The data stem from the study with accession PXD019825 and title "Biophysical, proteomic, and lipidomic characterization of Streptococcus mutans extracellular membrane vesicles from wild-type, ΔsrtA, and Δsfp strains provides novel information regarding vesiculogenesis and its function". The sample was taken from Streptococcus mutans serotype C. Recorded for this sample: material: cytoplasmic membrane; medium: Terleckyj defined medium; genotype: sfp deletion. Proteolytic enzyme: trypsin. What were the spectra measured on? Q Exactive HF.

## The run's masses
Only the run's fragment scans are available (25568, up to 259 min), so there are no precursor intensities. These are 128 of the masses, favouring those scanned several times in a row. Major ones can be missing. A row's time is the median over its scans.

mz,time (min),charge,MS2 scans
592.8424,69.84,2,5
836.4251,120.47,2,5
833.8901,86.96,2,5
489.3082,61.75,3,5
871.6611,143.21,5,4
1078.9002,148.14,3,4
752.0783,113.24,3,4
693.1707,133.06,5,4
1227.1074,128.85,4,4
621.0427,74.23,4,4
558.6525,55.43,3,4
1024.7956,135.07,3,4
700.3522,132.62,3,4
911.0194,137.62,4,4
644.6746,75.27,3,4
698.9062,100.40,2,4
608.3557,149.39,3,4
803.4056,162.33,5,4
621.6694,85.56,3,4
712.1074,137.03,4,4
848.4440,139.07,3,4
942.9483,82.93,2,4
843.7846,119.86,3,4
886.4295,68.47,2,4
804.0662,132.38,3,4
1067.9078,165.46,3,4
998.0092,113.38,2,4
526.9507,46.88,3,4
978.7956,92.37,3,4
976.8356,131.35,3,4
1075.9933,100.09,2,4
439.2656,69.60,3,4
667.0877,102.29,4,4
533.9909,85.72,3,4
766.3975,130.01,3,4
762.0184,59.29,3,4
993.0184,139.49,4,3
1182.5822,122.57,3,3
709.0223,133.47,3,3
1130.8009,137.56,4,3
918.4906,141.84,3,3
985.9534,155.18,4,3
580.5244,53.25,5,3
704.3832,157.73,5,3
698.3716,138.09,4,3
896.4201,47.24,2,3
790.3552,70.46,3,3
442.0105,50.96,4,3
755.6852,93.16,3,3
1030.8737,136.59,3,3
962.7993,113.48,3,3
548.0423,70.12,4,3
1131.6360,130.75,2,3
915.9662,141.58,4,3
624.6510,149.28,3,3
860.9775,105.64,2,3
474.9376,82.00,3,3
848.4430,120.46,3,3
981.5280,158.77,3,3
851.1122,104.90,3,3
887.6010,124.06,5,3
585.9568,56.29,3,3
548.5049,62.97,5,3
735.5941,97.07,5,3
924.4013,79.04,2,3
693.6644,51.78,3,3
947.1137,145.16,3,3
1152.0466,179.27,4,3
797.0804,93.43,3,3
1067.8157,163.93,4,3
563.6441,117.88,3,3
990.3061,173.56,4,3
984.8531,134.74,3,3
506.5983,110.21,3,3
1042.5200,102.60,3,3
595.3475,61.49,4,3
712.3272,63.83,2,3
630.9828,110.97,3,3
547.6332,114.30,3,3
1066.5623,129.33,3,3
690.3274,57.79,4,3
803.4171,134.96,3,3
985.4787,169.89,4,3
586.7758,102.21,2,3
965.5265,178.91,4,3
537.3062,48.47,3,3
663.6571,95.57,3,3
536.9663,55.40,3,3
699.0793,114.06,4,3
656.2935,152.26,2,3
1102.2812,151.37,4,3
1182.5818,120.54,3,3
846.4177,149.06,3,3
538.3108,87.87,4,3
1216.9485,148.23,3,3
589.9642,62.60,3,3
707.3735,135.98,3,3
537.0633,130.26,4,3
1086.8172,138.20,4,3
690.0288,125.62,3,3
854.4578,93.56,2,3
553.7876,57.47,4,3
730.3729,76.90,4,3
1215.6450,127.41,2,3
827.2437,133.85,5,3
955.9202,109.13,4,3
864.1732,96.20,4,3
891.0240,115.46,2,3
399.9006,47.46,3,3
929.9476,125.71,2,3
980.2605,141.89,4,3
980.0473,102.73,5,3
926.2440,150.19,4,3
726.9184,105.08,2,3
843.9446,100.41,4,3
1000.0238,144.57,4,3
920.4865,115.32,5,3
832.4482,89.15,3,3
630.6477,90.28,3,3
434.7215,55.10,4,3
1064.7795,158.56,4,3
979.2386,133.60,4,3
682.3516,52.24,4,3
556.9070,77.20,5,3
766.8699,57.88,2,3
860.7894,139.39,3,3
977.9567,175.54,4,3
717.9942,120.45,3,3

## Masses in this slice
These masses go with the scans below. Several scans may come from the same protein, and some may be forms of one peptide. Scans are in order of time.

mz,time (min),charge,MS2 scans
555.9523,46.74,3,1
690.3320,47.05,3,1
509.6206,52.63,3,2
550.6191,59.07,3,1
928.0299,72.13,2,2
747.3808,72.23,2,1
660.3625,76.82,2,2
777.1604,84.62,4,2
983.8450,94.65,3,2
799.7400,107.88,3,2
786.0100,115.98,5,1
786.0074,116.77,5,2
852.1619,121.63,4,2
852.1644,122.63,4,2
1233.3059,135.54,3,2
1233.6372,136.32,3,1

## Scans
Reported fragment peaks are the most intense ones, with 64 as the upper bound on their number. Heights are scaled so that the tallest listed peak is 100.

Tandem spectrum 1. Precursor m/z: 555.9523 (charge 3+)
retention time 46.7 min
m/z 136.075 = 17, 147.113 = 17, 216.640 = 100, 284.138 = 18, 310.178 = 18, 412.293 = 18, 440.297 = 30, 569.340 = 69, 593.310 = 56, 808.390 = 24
Peak assignments:
147.113: y1 +K
310.178: y2 +Y
593.310: y4 +PW
808.390: y6 +SQ
440.297: b4
569.340: b5 +E
284.138: internal-PW
136.075: Imm-Y
Suggested sequence: RVAIEM(ox)AASQPWYK, probable, 90%

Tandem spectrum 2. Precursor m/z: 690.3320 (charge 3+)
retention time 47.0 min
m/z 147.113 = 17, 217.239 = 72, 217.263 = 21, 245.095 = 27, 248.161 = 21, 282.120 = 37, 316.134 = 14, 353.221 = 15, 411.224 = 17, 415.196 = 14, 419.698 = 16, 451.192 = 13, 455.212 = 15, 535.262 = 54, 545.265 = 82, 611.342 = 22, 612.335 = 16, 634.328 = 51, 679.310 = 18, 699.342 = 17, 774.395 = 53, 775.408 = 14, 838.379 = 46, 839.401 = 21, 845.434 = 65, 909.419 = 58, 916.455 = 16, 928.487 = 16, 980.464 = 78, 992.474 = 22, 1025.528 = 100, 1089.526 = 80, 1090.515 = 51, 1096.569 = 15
Peak assignments:
147.113: y1 +K
248.161: y2 +T
411.224: y3 +Y
611.342: y5 +SL
774.395: y6 +Y
845.434: y7 +A
992.474: y8 +M(ox)
1089.526: y9 +P
545.265: y9^2+
282.120: b3 +SGH
535.262: b6 +PGV
634.328: b7 +V
838.379: b9 +M(ox)G
419.698: b9^2+
909.419: b10 +A
455.212: b10^2+
980.464: b11 +A
1025.528: y9-CH4SO
1096.569: y10-CH4SO
245.095: internal-PM(ox)
316.134: internal-APM(ox)
353.221: internal-PGVV
679.310: internal-PM(ox)AYSL
Suggested sequence: SGHPGVVM(ox)GAAPM(ox)AYSLYTK, confident, 99%

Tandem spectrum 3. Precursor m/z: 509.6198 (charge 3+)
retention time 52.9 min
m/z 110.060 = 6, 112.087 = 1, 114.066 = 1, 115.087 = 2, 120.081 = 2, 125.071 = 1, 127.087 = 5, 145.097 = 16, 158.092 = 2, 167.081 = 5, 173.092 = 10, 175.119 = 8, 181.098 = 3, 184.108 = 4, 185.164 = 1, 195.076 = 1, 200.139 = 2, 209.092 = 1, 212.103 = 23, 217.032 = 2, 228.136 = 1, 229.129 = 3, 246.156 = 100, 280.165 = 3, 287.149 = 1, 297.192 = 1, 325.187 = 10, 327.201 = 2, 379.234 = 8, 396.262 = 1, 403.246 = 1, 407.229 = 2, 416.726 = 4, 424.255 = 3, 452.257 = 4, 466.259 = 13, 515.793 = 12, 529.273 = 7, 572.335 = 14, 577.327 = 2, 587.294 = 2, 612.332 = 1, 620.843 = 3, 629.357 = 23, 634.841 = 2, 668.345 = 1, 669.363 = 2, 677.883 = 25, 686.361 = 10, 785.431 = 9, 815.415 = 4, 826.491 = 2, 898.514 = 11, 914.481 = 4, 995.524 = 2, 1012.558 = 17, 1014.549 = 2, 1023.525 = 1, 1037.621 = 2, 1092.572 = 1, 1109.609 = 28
Peak assignments:
175.119: y1 +R
246.156: y2 +A
181.098: y3^2+ +D
529.273: y5 +PA
416.726: y7^2+ +FR
466.259: y8^2+ +V
515.793: y9^2+ +V
572.335: y10^2+ +L
629.357: y11^2+ +N
677.883: y12^2+ +P
452.257: y12^3+
173.092: b2 +AT
158.092: y1-NH3
229.129: y2-NH3
668.345: y6-NH3
815.415: y7-NH3
914.481: y8-NH3
620.843: y11-NH3^2+
669.363: y12-NH3^2+
145.097: a2
184.108: internal-PN-CO
200.139: internal-NL-CO
212.103: internal-PN
228.136: internal-NL
325.187: internal-PNL
327.201: internal-NLV
403.246: internal-VFR
424.255: internal-PNLV
112.087: Imm-R-NH3
120.081: Imm-F
Suggested sequence: ATPNLVVFRPADAR, confident, 99%

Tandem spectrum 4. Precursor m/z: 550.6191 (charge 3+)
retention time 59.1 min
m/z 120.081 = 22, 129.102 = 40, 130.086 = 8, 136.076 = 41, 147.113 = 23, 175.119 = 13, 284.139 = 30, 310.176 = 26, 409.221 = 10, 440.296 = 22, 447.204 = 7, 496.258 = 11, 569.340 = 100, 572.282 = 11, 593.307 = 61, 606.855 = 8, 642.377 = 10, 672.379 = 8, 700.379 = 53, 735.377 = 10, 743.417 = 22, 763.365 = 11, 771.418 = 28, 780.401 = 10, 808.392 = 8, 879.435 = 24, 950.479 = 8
Against scan 1, the neutral mass is about 16.00 Da lighter. The peaks in common include scan 1's b4, b5, y1, y2, y4 and y6.
Peak assignments:
147.113: y1 +K
310.176: y2 +Y
496.258: y3 +W
593.307: y4 +P
808.392: y6 +SQ
879.435: y7 +A
950.479: y8 +A
440.296: b4
569.340: b5 +E
700.379: b6 +M
771.418: b7 +A
129.102: y1-H2O
130.086: y1-NH3
120.081: b2-NH3^2+
743.417: a7
284.139: internal-PW
447.204: internal-PWY
136.076: Imm-Y
Suggested sequence: RVAIEMAASQPWYK, confident, 99%

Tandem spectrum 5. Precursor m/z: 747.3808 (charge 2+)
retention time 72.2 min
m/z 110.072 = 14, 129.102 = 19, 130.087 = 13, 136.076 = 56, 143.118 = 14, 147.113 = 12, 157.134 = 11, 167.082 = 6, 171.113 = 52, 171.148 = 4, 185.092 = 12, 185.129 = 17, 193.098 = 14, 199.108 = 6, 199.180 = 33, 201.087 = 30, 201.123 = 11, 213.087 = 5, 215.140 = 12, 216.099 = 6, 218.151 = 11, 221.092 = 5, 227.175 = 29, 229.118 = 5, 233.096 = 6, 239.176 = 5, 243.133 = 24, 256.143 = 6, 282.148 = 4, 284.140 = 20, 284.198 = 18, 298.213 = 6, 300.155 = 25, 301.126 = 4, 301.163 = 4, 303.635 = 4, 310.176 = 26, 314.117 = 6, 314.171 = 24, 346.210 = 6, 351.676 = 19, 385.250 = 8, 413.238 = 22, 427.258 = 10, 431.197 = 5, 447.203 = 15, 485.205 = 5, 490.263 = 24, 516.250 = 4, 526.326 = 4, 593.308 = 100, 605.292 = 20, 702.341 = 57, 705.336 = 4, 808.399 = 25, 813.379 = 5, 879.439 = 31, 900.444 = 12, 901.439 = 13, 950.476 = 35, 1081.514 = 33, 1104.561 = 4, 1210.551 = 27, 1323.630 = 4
Relative to scan 4, the neutral mass is about 156.09 Da lighter. Shared peaks include that scan's y1, y2, y4, y6, y7 and y8.
Peak assignments:
147.113: y1 +K
310.176: y2 +Y
593.308: y4 +PW
808.399: y6 +SQ
879.439: y7 +A
950.476: y8 +A
1081.514: y9 +M
1210.551: y10 +E
1323.630: y11 +I
171.113: b2 +VA
284.198: b3 +I
413.238: b4 +E
901.439: b9
129.102: y1-H2O
130.087: y1-NH3
143.118: a2
157.134: internal-AI-CO
185.129: internal-AI
215.140: internal-IE-CO
216.099: internal-SQ
243.133: internal-IE
256.143: internal-PW-CO
284.140: internal-PW
314.171: internal-AIE
447.203: internal-PWY
136.076: Imm-Y
Suggested sequence: VAIEMAASQPWYK, probable, 90%
Likely co-fragmented peptide: ILAEVVGYGSNC(cam)DAYHMTTPTPDGSGAAK/4 at m/z 746.34, with y2 218.151, b2 227.175, b3 298.213, y4 346.210, b4 427.258, y6 490.263, b5 526.326, y7 605.292, y8 702.341, y10 900.444

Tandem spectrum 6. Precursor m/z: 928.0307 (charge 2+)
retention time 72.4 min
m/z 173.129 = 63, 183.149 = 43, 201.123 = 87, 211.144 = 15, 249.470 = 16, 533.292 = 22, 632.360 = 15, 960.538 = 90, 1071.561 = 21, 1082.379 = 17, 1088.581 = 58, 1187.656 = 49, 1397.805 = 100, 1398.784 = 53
Peak assignments:
533.292: y5
632.360: y6 +V
960.538: y10
1088.581: y11 +Q
1187.656: y12 +V
1397.805: y14 +PI
201.123: b2 +TV
1071.561: y11-NH3
173.129: a2
183.149: internal-PI-CO
211.144: internal-PI
Suggested sequence: TVVGTPIVQGATVVGTVEK, probable, 90%

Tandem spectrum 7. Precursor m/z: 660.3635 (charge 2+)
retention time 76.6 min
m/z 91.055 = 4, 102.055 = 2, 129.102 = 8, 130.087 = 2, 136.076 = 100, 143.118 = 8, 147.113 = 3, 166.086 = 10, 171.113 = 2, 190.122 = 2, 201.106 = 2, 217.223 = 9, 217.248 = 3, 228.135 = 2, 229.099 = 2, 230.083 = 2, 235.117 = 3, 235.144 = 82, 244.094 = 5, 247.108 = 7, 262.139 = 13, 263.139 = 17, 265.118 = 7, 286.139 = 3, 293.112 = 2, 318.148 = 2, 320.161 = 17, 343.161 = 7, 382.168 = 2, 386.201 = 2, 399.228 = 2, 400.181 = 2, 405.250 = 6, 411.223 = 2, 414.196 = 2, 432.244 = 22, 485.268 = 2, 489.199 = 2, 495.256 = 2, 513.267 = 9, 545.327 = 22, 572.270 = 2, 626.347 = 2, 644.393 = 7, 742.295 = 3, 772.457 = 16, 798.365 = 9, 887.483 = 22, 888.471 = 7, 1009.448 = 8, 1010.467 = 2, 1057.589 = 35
Peak assignments:
147.113: y1 +K
262.139: y2 +D
432.244: y4 +GI
545.327: y5 +I
644.393: y6 +V
772.457: y8 +GA
887.483: y9 +D
1057.589: y11 +GL
263.139: b2 +YV
320.161: b3 +G
129.102: y1-H2O
130.087: y1-NH3
235.144: a2
143.118: internal-GL-CO
171.113: internal-GL
228.135: internal-GAV
244.094: internal-DGA
286.139: internal-GLD
343.161: internal-GLDG
136.076: Imm-Y
Suggested sequence: YVGLDGAVIGIDK, confident, 99%

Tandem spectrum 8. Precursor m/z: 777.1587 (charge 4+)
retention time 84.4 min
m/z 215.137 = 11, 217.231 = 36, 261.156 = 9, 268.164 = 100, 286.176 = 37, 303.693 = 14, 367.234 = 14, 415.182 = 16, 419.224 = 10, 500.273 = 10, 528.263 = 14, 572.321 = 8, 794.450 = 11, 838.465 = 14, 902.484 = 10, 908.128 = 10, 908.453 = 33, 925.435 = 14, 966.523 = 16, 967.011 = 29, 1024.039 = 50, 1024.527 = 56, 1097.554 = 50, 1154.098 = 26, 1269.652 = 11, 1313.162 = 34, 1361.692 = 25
Peak assignments:
794.450: y14^2+
966.523: y17^2+ +EQS
1024.039: y18^2+ +D
1097.554: y19^2+ +F
1154.098: y20^2+ +L
286.176: b3 +VVS
268.164: b3-H2O
367.234: b4-H2O
415.182: internal-PSTE
528.263: internal-PSTEL
Suggested sequence: VVSVPSTELFDEQSAAYKEAILPNSVRR, possible, 60%

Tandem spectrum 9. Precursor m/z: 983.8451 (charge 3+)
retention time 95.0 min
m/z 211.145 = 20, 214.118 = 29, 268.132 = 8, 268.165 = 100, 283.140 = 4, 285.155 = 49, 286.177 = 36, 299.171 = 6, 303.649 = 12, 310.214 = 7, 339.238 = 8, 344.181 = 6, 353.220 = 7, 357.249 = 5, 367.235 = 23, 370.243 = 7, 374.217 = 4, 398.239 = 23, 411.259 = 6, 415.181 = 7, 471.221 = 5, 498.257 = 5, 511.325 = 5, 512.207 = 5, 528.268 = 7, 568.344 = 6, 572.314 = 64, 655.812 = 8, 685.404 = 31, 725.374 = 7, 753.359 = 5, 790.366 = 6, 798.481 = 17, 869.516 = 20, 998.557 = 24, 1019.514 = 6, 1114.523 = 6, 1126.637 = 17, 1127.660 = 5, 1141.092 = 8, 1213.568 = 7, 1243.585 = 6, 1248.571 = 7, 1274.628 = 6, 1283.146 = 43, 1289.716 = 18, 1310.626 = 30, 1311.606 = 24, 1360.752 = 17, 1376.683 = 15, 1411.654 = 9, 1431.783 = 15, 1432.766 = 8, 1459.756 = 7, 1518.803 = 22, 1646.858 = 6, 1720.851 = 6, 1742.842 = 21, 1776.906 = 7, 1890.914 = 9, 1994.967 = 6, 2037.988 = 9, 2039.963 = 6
Peak assignments:
572.314: y5
685.404: y6 +L
798.481: y7 +I
869.516: y8 +A
998.557: y9 +E
1126.637: y10 +K
1289.716: y11 +Y
1360.752: y12 +A
1431.783: y13 +A
1518.803: y14 +S
1646.858: y15 +Q
2037.988: y18 +FDE
1019.514: y18^2+
1283.146: y23^2+
286.177: b3 +VVS
1274.628: y23-NH3^2+
268.165: b3-H2O
367.235: b4-H2O
211.145: internal-LP
344.181: internal-TEL
415.181: internal-PSTE
528.268: internal-PSTEL
Suggested sequence: VVSVPSTELFDEQSAAYKEAILPNSVR, confident, 99%

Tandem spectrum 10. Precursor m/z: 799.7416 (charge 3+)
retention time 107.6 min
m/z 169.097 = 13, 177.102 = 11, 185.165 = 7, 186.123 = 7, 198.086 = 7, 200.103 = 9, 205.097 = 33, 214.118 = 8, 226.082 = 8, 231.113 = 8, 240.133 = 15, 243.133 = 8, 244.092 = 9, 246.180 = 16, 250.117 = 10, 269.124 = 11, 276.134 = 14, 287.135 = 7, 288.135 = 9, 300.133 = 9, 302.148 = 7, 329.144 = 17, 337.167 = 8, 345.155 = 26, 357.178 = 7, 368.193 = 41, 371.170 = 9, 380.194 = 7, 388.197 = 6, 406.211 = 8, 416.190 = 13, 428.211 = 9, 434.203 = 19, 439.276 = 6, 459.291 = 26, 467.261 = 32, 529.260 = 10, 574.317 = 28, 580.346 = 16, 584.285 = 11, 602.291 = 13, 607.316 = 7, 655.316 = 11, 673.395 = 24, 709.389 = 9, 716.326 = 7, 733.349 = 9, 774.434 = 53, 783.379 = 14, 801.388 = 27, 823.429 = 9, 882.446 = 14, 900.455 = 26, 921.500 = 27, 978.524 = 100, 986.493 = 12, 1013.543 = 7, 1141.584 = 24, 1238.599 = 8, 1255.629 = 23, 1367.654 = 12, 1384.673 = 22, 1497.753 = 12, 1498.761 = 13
Peak assignments:
246.180: y2 +VK
459.291: y4 +NV
574.317: y5 +D
774.434: y7 +TV
921.500: y8 +F
978.524: y9 +G
1141.584: y10 +Y
1255.629: y11 +N
1384.673: y12 +E
1497.753: y13 +I
205.097: b2 +FG
276.134: b3 +A
434.203: b5 +SA
602.291: b7 +PA
801.388: b9 +AQ
900.455: b10 +V
1013.543: b11 +I
1367.654: y12-NH3
345.155: b4-H2O
416.190: b5-H2O
584.285: b7-H2O
655.316: b8-H2O
783.379: b9-H2O
882.446: b10-H2O
177.102: a2
406.211: a5
169.097: internal-AP
186.123: internal-NV-CO
200.103: internal-AQ
214.118: internal-NV
226.082: internal-EN-H2O
240.133: internal-APA
243.133: internal-IE
244.092: internal-EN
287.135: internal-GASA
329.144: internal-VDN
357.178: internal-IEN
368.193: internal-PAAQ
428.211: internal-VDNV
467.261: internal-PAAQV
580.346: internal-PAAQVI
1498.761: y13 iso1
Suggested sequence: FGASAPAAQVIENYGFTVDNVVK, confident, 99%

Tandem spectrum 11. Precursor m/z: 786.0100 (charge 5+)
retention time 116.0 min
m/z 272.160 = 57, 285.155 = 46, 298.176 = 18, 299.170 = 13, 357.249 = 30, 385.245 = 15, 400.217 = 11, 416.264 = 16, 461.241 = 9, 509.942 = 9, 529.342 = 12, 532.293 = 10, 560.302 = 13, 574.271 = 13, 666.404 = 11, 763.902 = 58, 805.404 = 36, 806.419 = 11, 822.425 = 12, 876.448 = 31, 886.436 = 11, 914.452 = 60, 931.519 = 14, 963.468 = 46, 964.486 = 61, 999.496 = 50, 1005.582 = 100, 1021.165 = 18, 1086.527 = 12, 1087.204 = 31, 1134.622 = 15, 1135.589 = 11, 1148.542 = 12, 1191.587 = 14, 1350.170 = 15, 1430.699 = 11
Peak assignments:
416.264: y4
529.342: y5 +L
666.404: y6 +H
1005.582: y9 +PIE
1134.622: y10 +E
763.902: y14^2+
914.452: y17^2+ +GED
999.496: y19^2+ +AV
1021.165: y28^3+
1086.527: y30^3+ +PV
272.160: b3 +LSA
385.245: b4 +L
1148.542: y22-NH3^2+
1191.587: b23-H2O^2+
357.249: a4
285.155: internal-QGV
298.176: internal-PVT
299.170: internal-LQG
400.217: internal-SALQ
461.241: internal-PVTY
560.302: internal-PVTYV
Suggested sequence: LSALQGVPVTYVFTHDSIAVGEDGPTHEPIEHLAGLR, probable, 90%

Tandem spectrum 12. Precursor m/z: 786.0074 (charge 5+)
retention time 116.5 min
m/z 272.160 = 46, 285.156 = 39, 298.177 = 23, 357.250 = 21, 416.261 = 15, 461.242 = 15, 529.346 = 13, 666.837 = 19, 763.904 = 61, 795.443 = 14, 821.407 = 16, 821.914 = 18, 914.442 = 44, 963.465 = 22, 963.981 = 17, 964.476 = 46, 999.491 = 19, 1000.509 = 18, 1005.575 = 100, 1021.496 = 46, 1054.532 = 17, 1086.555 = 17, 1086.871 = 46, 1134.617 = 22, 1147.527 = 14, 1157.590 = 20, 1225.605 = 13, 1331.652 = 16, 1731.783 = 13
Same precursor as scan 11. Shared peaks include that scan's b3, y4, y5, y9, y10, y14^2+, y17^2+ and y19^2+.
Peak assignments:
416.261: y4
529.346: y5 +L
795.443: y7 +EH
1005.575: y9 +PI
1134.617: y10 +E
763.904: y14^2+
821.407: y15^2+ +D
914.442: y17^2+ +GE
963.981: y18^2+ +V
999.491: y19^2+ +A
1225.605: y23^2+
1086.555: y30^3+
272.160: b3 +LSA
1000.509: b19^2+
285.156: internal-QGV
298.177: internal-PVT
821.914: y15^2+ iso1
Suggested sequence: LSALQGVPVTYVFTHDSIAVGEDGPTHEPIEHLAGLR, probable, 90%

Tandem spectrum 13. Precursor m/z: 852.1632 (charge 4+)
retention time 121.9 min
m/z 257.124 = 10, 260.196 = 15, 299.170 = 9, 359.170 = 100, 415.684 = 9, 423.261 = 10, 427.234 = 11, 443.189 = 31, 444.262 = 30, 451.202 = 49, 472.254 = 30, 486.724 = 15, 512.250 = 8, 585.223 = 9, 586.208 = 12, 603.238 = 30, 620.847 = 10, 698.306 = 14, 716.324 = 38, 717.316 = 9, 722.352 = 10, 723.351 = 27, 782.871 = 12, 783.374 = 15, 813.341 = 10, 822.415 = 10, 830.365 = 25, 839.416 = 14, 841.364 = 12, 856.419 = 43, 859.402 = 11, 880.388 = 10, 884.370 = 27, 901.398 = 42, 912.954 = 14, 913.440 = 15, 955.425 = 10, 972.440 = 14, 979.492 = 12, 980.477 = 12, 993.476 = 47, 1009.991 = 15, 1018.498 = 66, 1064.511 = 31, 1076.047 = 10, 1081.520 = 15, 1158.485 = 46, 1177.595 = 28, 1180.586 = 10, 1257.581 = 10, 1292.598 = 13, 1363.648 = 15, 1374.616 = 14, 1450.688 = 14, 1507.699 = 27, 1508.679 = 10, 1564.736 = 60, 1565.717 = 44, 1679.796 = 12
Peak assignments:
260.196: y2 +IK
423.261: y3 +Y
856.419: y7
993.476: y8 +H
1064.511: y9 +A
1177.595: y10 +L
1363.648: y12 +AD
1450.688: y13 +S
1507.699: y14 +G
1564.736: y15 +G
782.871: y15^2+
839.416: y16^2+ +L
912.954: y17^2+ +F
1018.498: y19^2+ +PN
603.238: b6
716.324: b7 +I
830.365: b8 +N
901.398: b9 +A
972.440: b10 +A
1158.485: b12 +AD
1257.581: b13 +V
1009.991: y19-NH3^2+
585.223: b6-H2O
586.208: b6-NH3
698.306: b7-H2O
813.341: b8-NH3
884.370: b9-NH3
955.425: b10-NH3
257.124: internal-NAA
299.170: internal-AIN
359.170: internal-PNF
472.254: internal-LPNF
783.374: y15^2+ iso1
Suggested sequence: NSSQDAINAAADVLPNFLGGSADLAHSNMTYIK, confident, 99%

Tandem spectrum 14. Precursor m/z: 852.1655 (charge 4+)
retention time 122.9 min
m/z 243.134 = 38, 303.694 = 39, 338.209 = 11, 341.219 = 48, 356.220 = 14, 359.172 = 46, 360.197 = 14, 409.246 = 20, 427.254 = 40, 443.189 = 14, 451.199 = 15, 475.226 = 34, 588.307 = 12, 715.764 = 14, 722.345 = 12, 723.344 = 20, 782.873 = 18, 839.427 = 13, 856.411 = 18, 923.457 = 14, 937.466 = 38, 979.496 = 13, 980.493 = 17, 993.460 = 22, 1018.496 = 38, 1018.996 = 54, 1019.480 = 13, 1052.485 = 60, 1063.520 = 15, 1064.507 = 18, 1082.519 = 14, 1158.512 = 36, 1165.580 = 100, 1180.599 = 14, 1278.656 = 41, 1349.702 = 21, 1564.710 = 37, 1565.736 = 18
The same precursor as scan 13. The peaks in common include that scan's y7, y9, y15^2+, y16^2+ and y19^2+.
Peak assignments:
856.411: y7
1064.507: y9 +AH
782.873: y15^2+
839.427: y16^2+ +L
1018.496: y19^2+ +PNF
1158.512: b12
1564.710: b16-NH3
1018.996: y19^2+ iso1
Suggested sequence: NSSQDAINAAADVLPNFLGGSADLAHSNMTYIK, possible, 60%

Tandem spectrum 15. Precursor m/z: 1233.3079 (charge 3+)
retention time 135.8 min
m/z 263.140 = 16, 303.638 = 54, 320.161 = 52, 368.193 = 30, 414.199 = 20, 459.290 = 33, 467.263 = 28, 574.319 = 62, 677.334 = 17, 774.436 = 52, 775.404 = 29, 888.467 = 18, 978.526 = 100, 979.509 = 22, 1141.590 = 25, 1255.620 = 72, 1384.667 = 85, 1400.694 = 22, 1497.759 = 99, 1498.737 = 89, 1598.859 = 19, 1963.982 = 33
Relative to scan 10, this peptide measures about 1300.70 Da heavier. Recurring here: that scan's y4, y5, y7, y9, y10, y11, y12 and y13.
Peak assignments:
459.290: y4
574.319: y5 +D
774.436: y7 +TV
978.526: y9 +GF
1141.590: y10 +Y
1255.620: y11 +N
1384.667: y12 +E
1497.759: y13 +I
1963.982: y18
263.140: b2 +YV
320.161: b3 +G
775.404: b8
888.467: b9 +I
368.193: internal-PAAQ
467.263: internal-PAAQV
Suggested sequence: YVGLDGAVIGIDKFGASAPAAQVIENYGFTVDNVVK, probable, 90%

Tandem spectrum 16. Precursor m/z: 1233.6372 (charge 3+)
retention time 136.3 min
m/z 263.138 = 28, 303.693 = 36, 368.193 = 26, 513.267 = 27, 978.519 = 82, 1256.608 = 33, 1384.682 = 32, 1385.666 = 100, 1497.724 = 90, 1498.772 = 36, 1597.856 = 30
Peak assignments:
978.519: y9
1256.608: y11 +N(deam)Y
1385.666: y12 +E
263.138: b2 +YV
368.193: internal-PAAQ
Suggested sequence: YVGLDGAVIGIDKFGASAPAAQVIEN(deam)YGFTVDNVVK, possible, 40%; alternatively YVGLDGAVIGIDKFGASAPAAQVIENYGFTVDNVVK at M+1, unlikely, 5%
Either deamidation, or the instrument picked a heavier isotope.

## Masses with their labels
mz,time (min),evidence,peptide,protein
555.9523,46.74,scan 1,RVAIEM(ox)AASQPWYK,tkt
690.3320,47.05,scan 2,SGHPGVVM(ox)GAAPM(ox)AYSLYTK,tkt
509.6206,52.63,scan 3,ATPNLVVFRPADAR,tkt
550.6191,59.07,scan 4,RVAIEMAASQPWYK,tkt
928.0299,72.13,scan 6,TVVGTPIVQGATVVGTVEK,rplU
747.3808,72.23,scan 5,VAIEMAASQPWYK,tkt
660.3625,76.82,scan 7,YVGLDGAVIGIDK,tkt
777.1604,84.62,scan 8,VVSVPSTELFDEQSAAYKEAILPNSVRR (uncertain),"tkt, if the peptide is right"
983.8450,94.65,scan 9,VVSVPSTELFDEQSAAYKEAILPNSVR,tkt
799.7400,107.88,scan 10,FGASAPAAQVIENYGFTVDNVVK,tkt
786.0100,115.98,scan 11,LSALQGVPVTYVFTHDSIAVGEDGPTHEPIEHLAGLR,tkt
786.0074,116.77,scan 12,LSALQGVPVTYVFTHDSIAVGEDGPTHEPIEHLAGLR,tkt
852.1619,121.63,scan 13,NSSQDAINAAADVLPNFLGGSADLAHSNMTYIK,tkt
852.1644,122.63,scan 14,NSSQDAINAAADVLPNFLGGSADLAHSNMTYIK (uncertain),"tkt, if the peptide is right"
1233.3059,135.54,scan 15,YVGLDGAVIGIDKFGASAPAAQVIENYGFTVDNVVK,tkt
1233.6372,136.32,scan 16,YVGLDGAVIGIDKFGASAPAAQVIEN(deam)YGFTVDNVVK (only a guess),"tkt, if the peptide is right"

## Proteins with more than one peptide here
- Scans 1, 2, 3, 4, 5, 7, 9, 10, 11, 12, 13 and 15: 10 peptides of Transketolase (tkt, Q8DW01). These scans cover residues 22-41, 355-387, 444-494, 575-601 and 603-652 of its 658 residues. Scans 8, 14 and 16 may belong here too.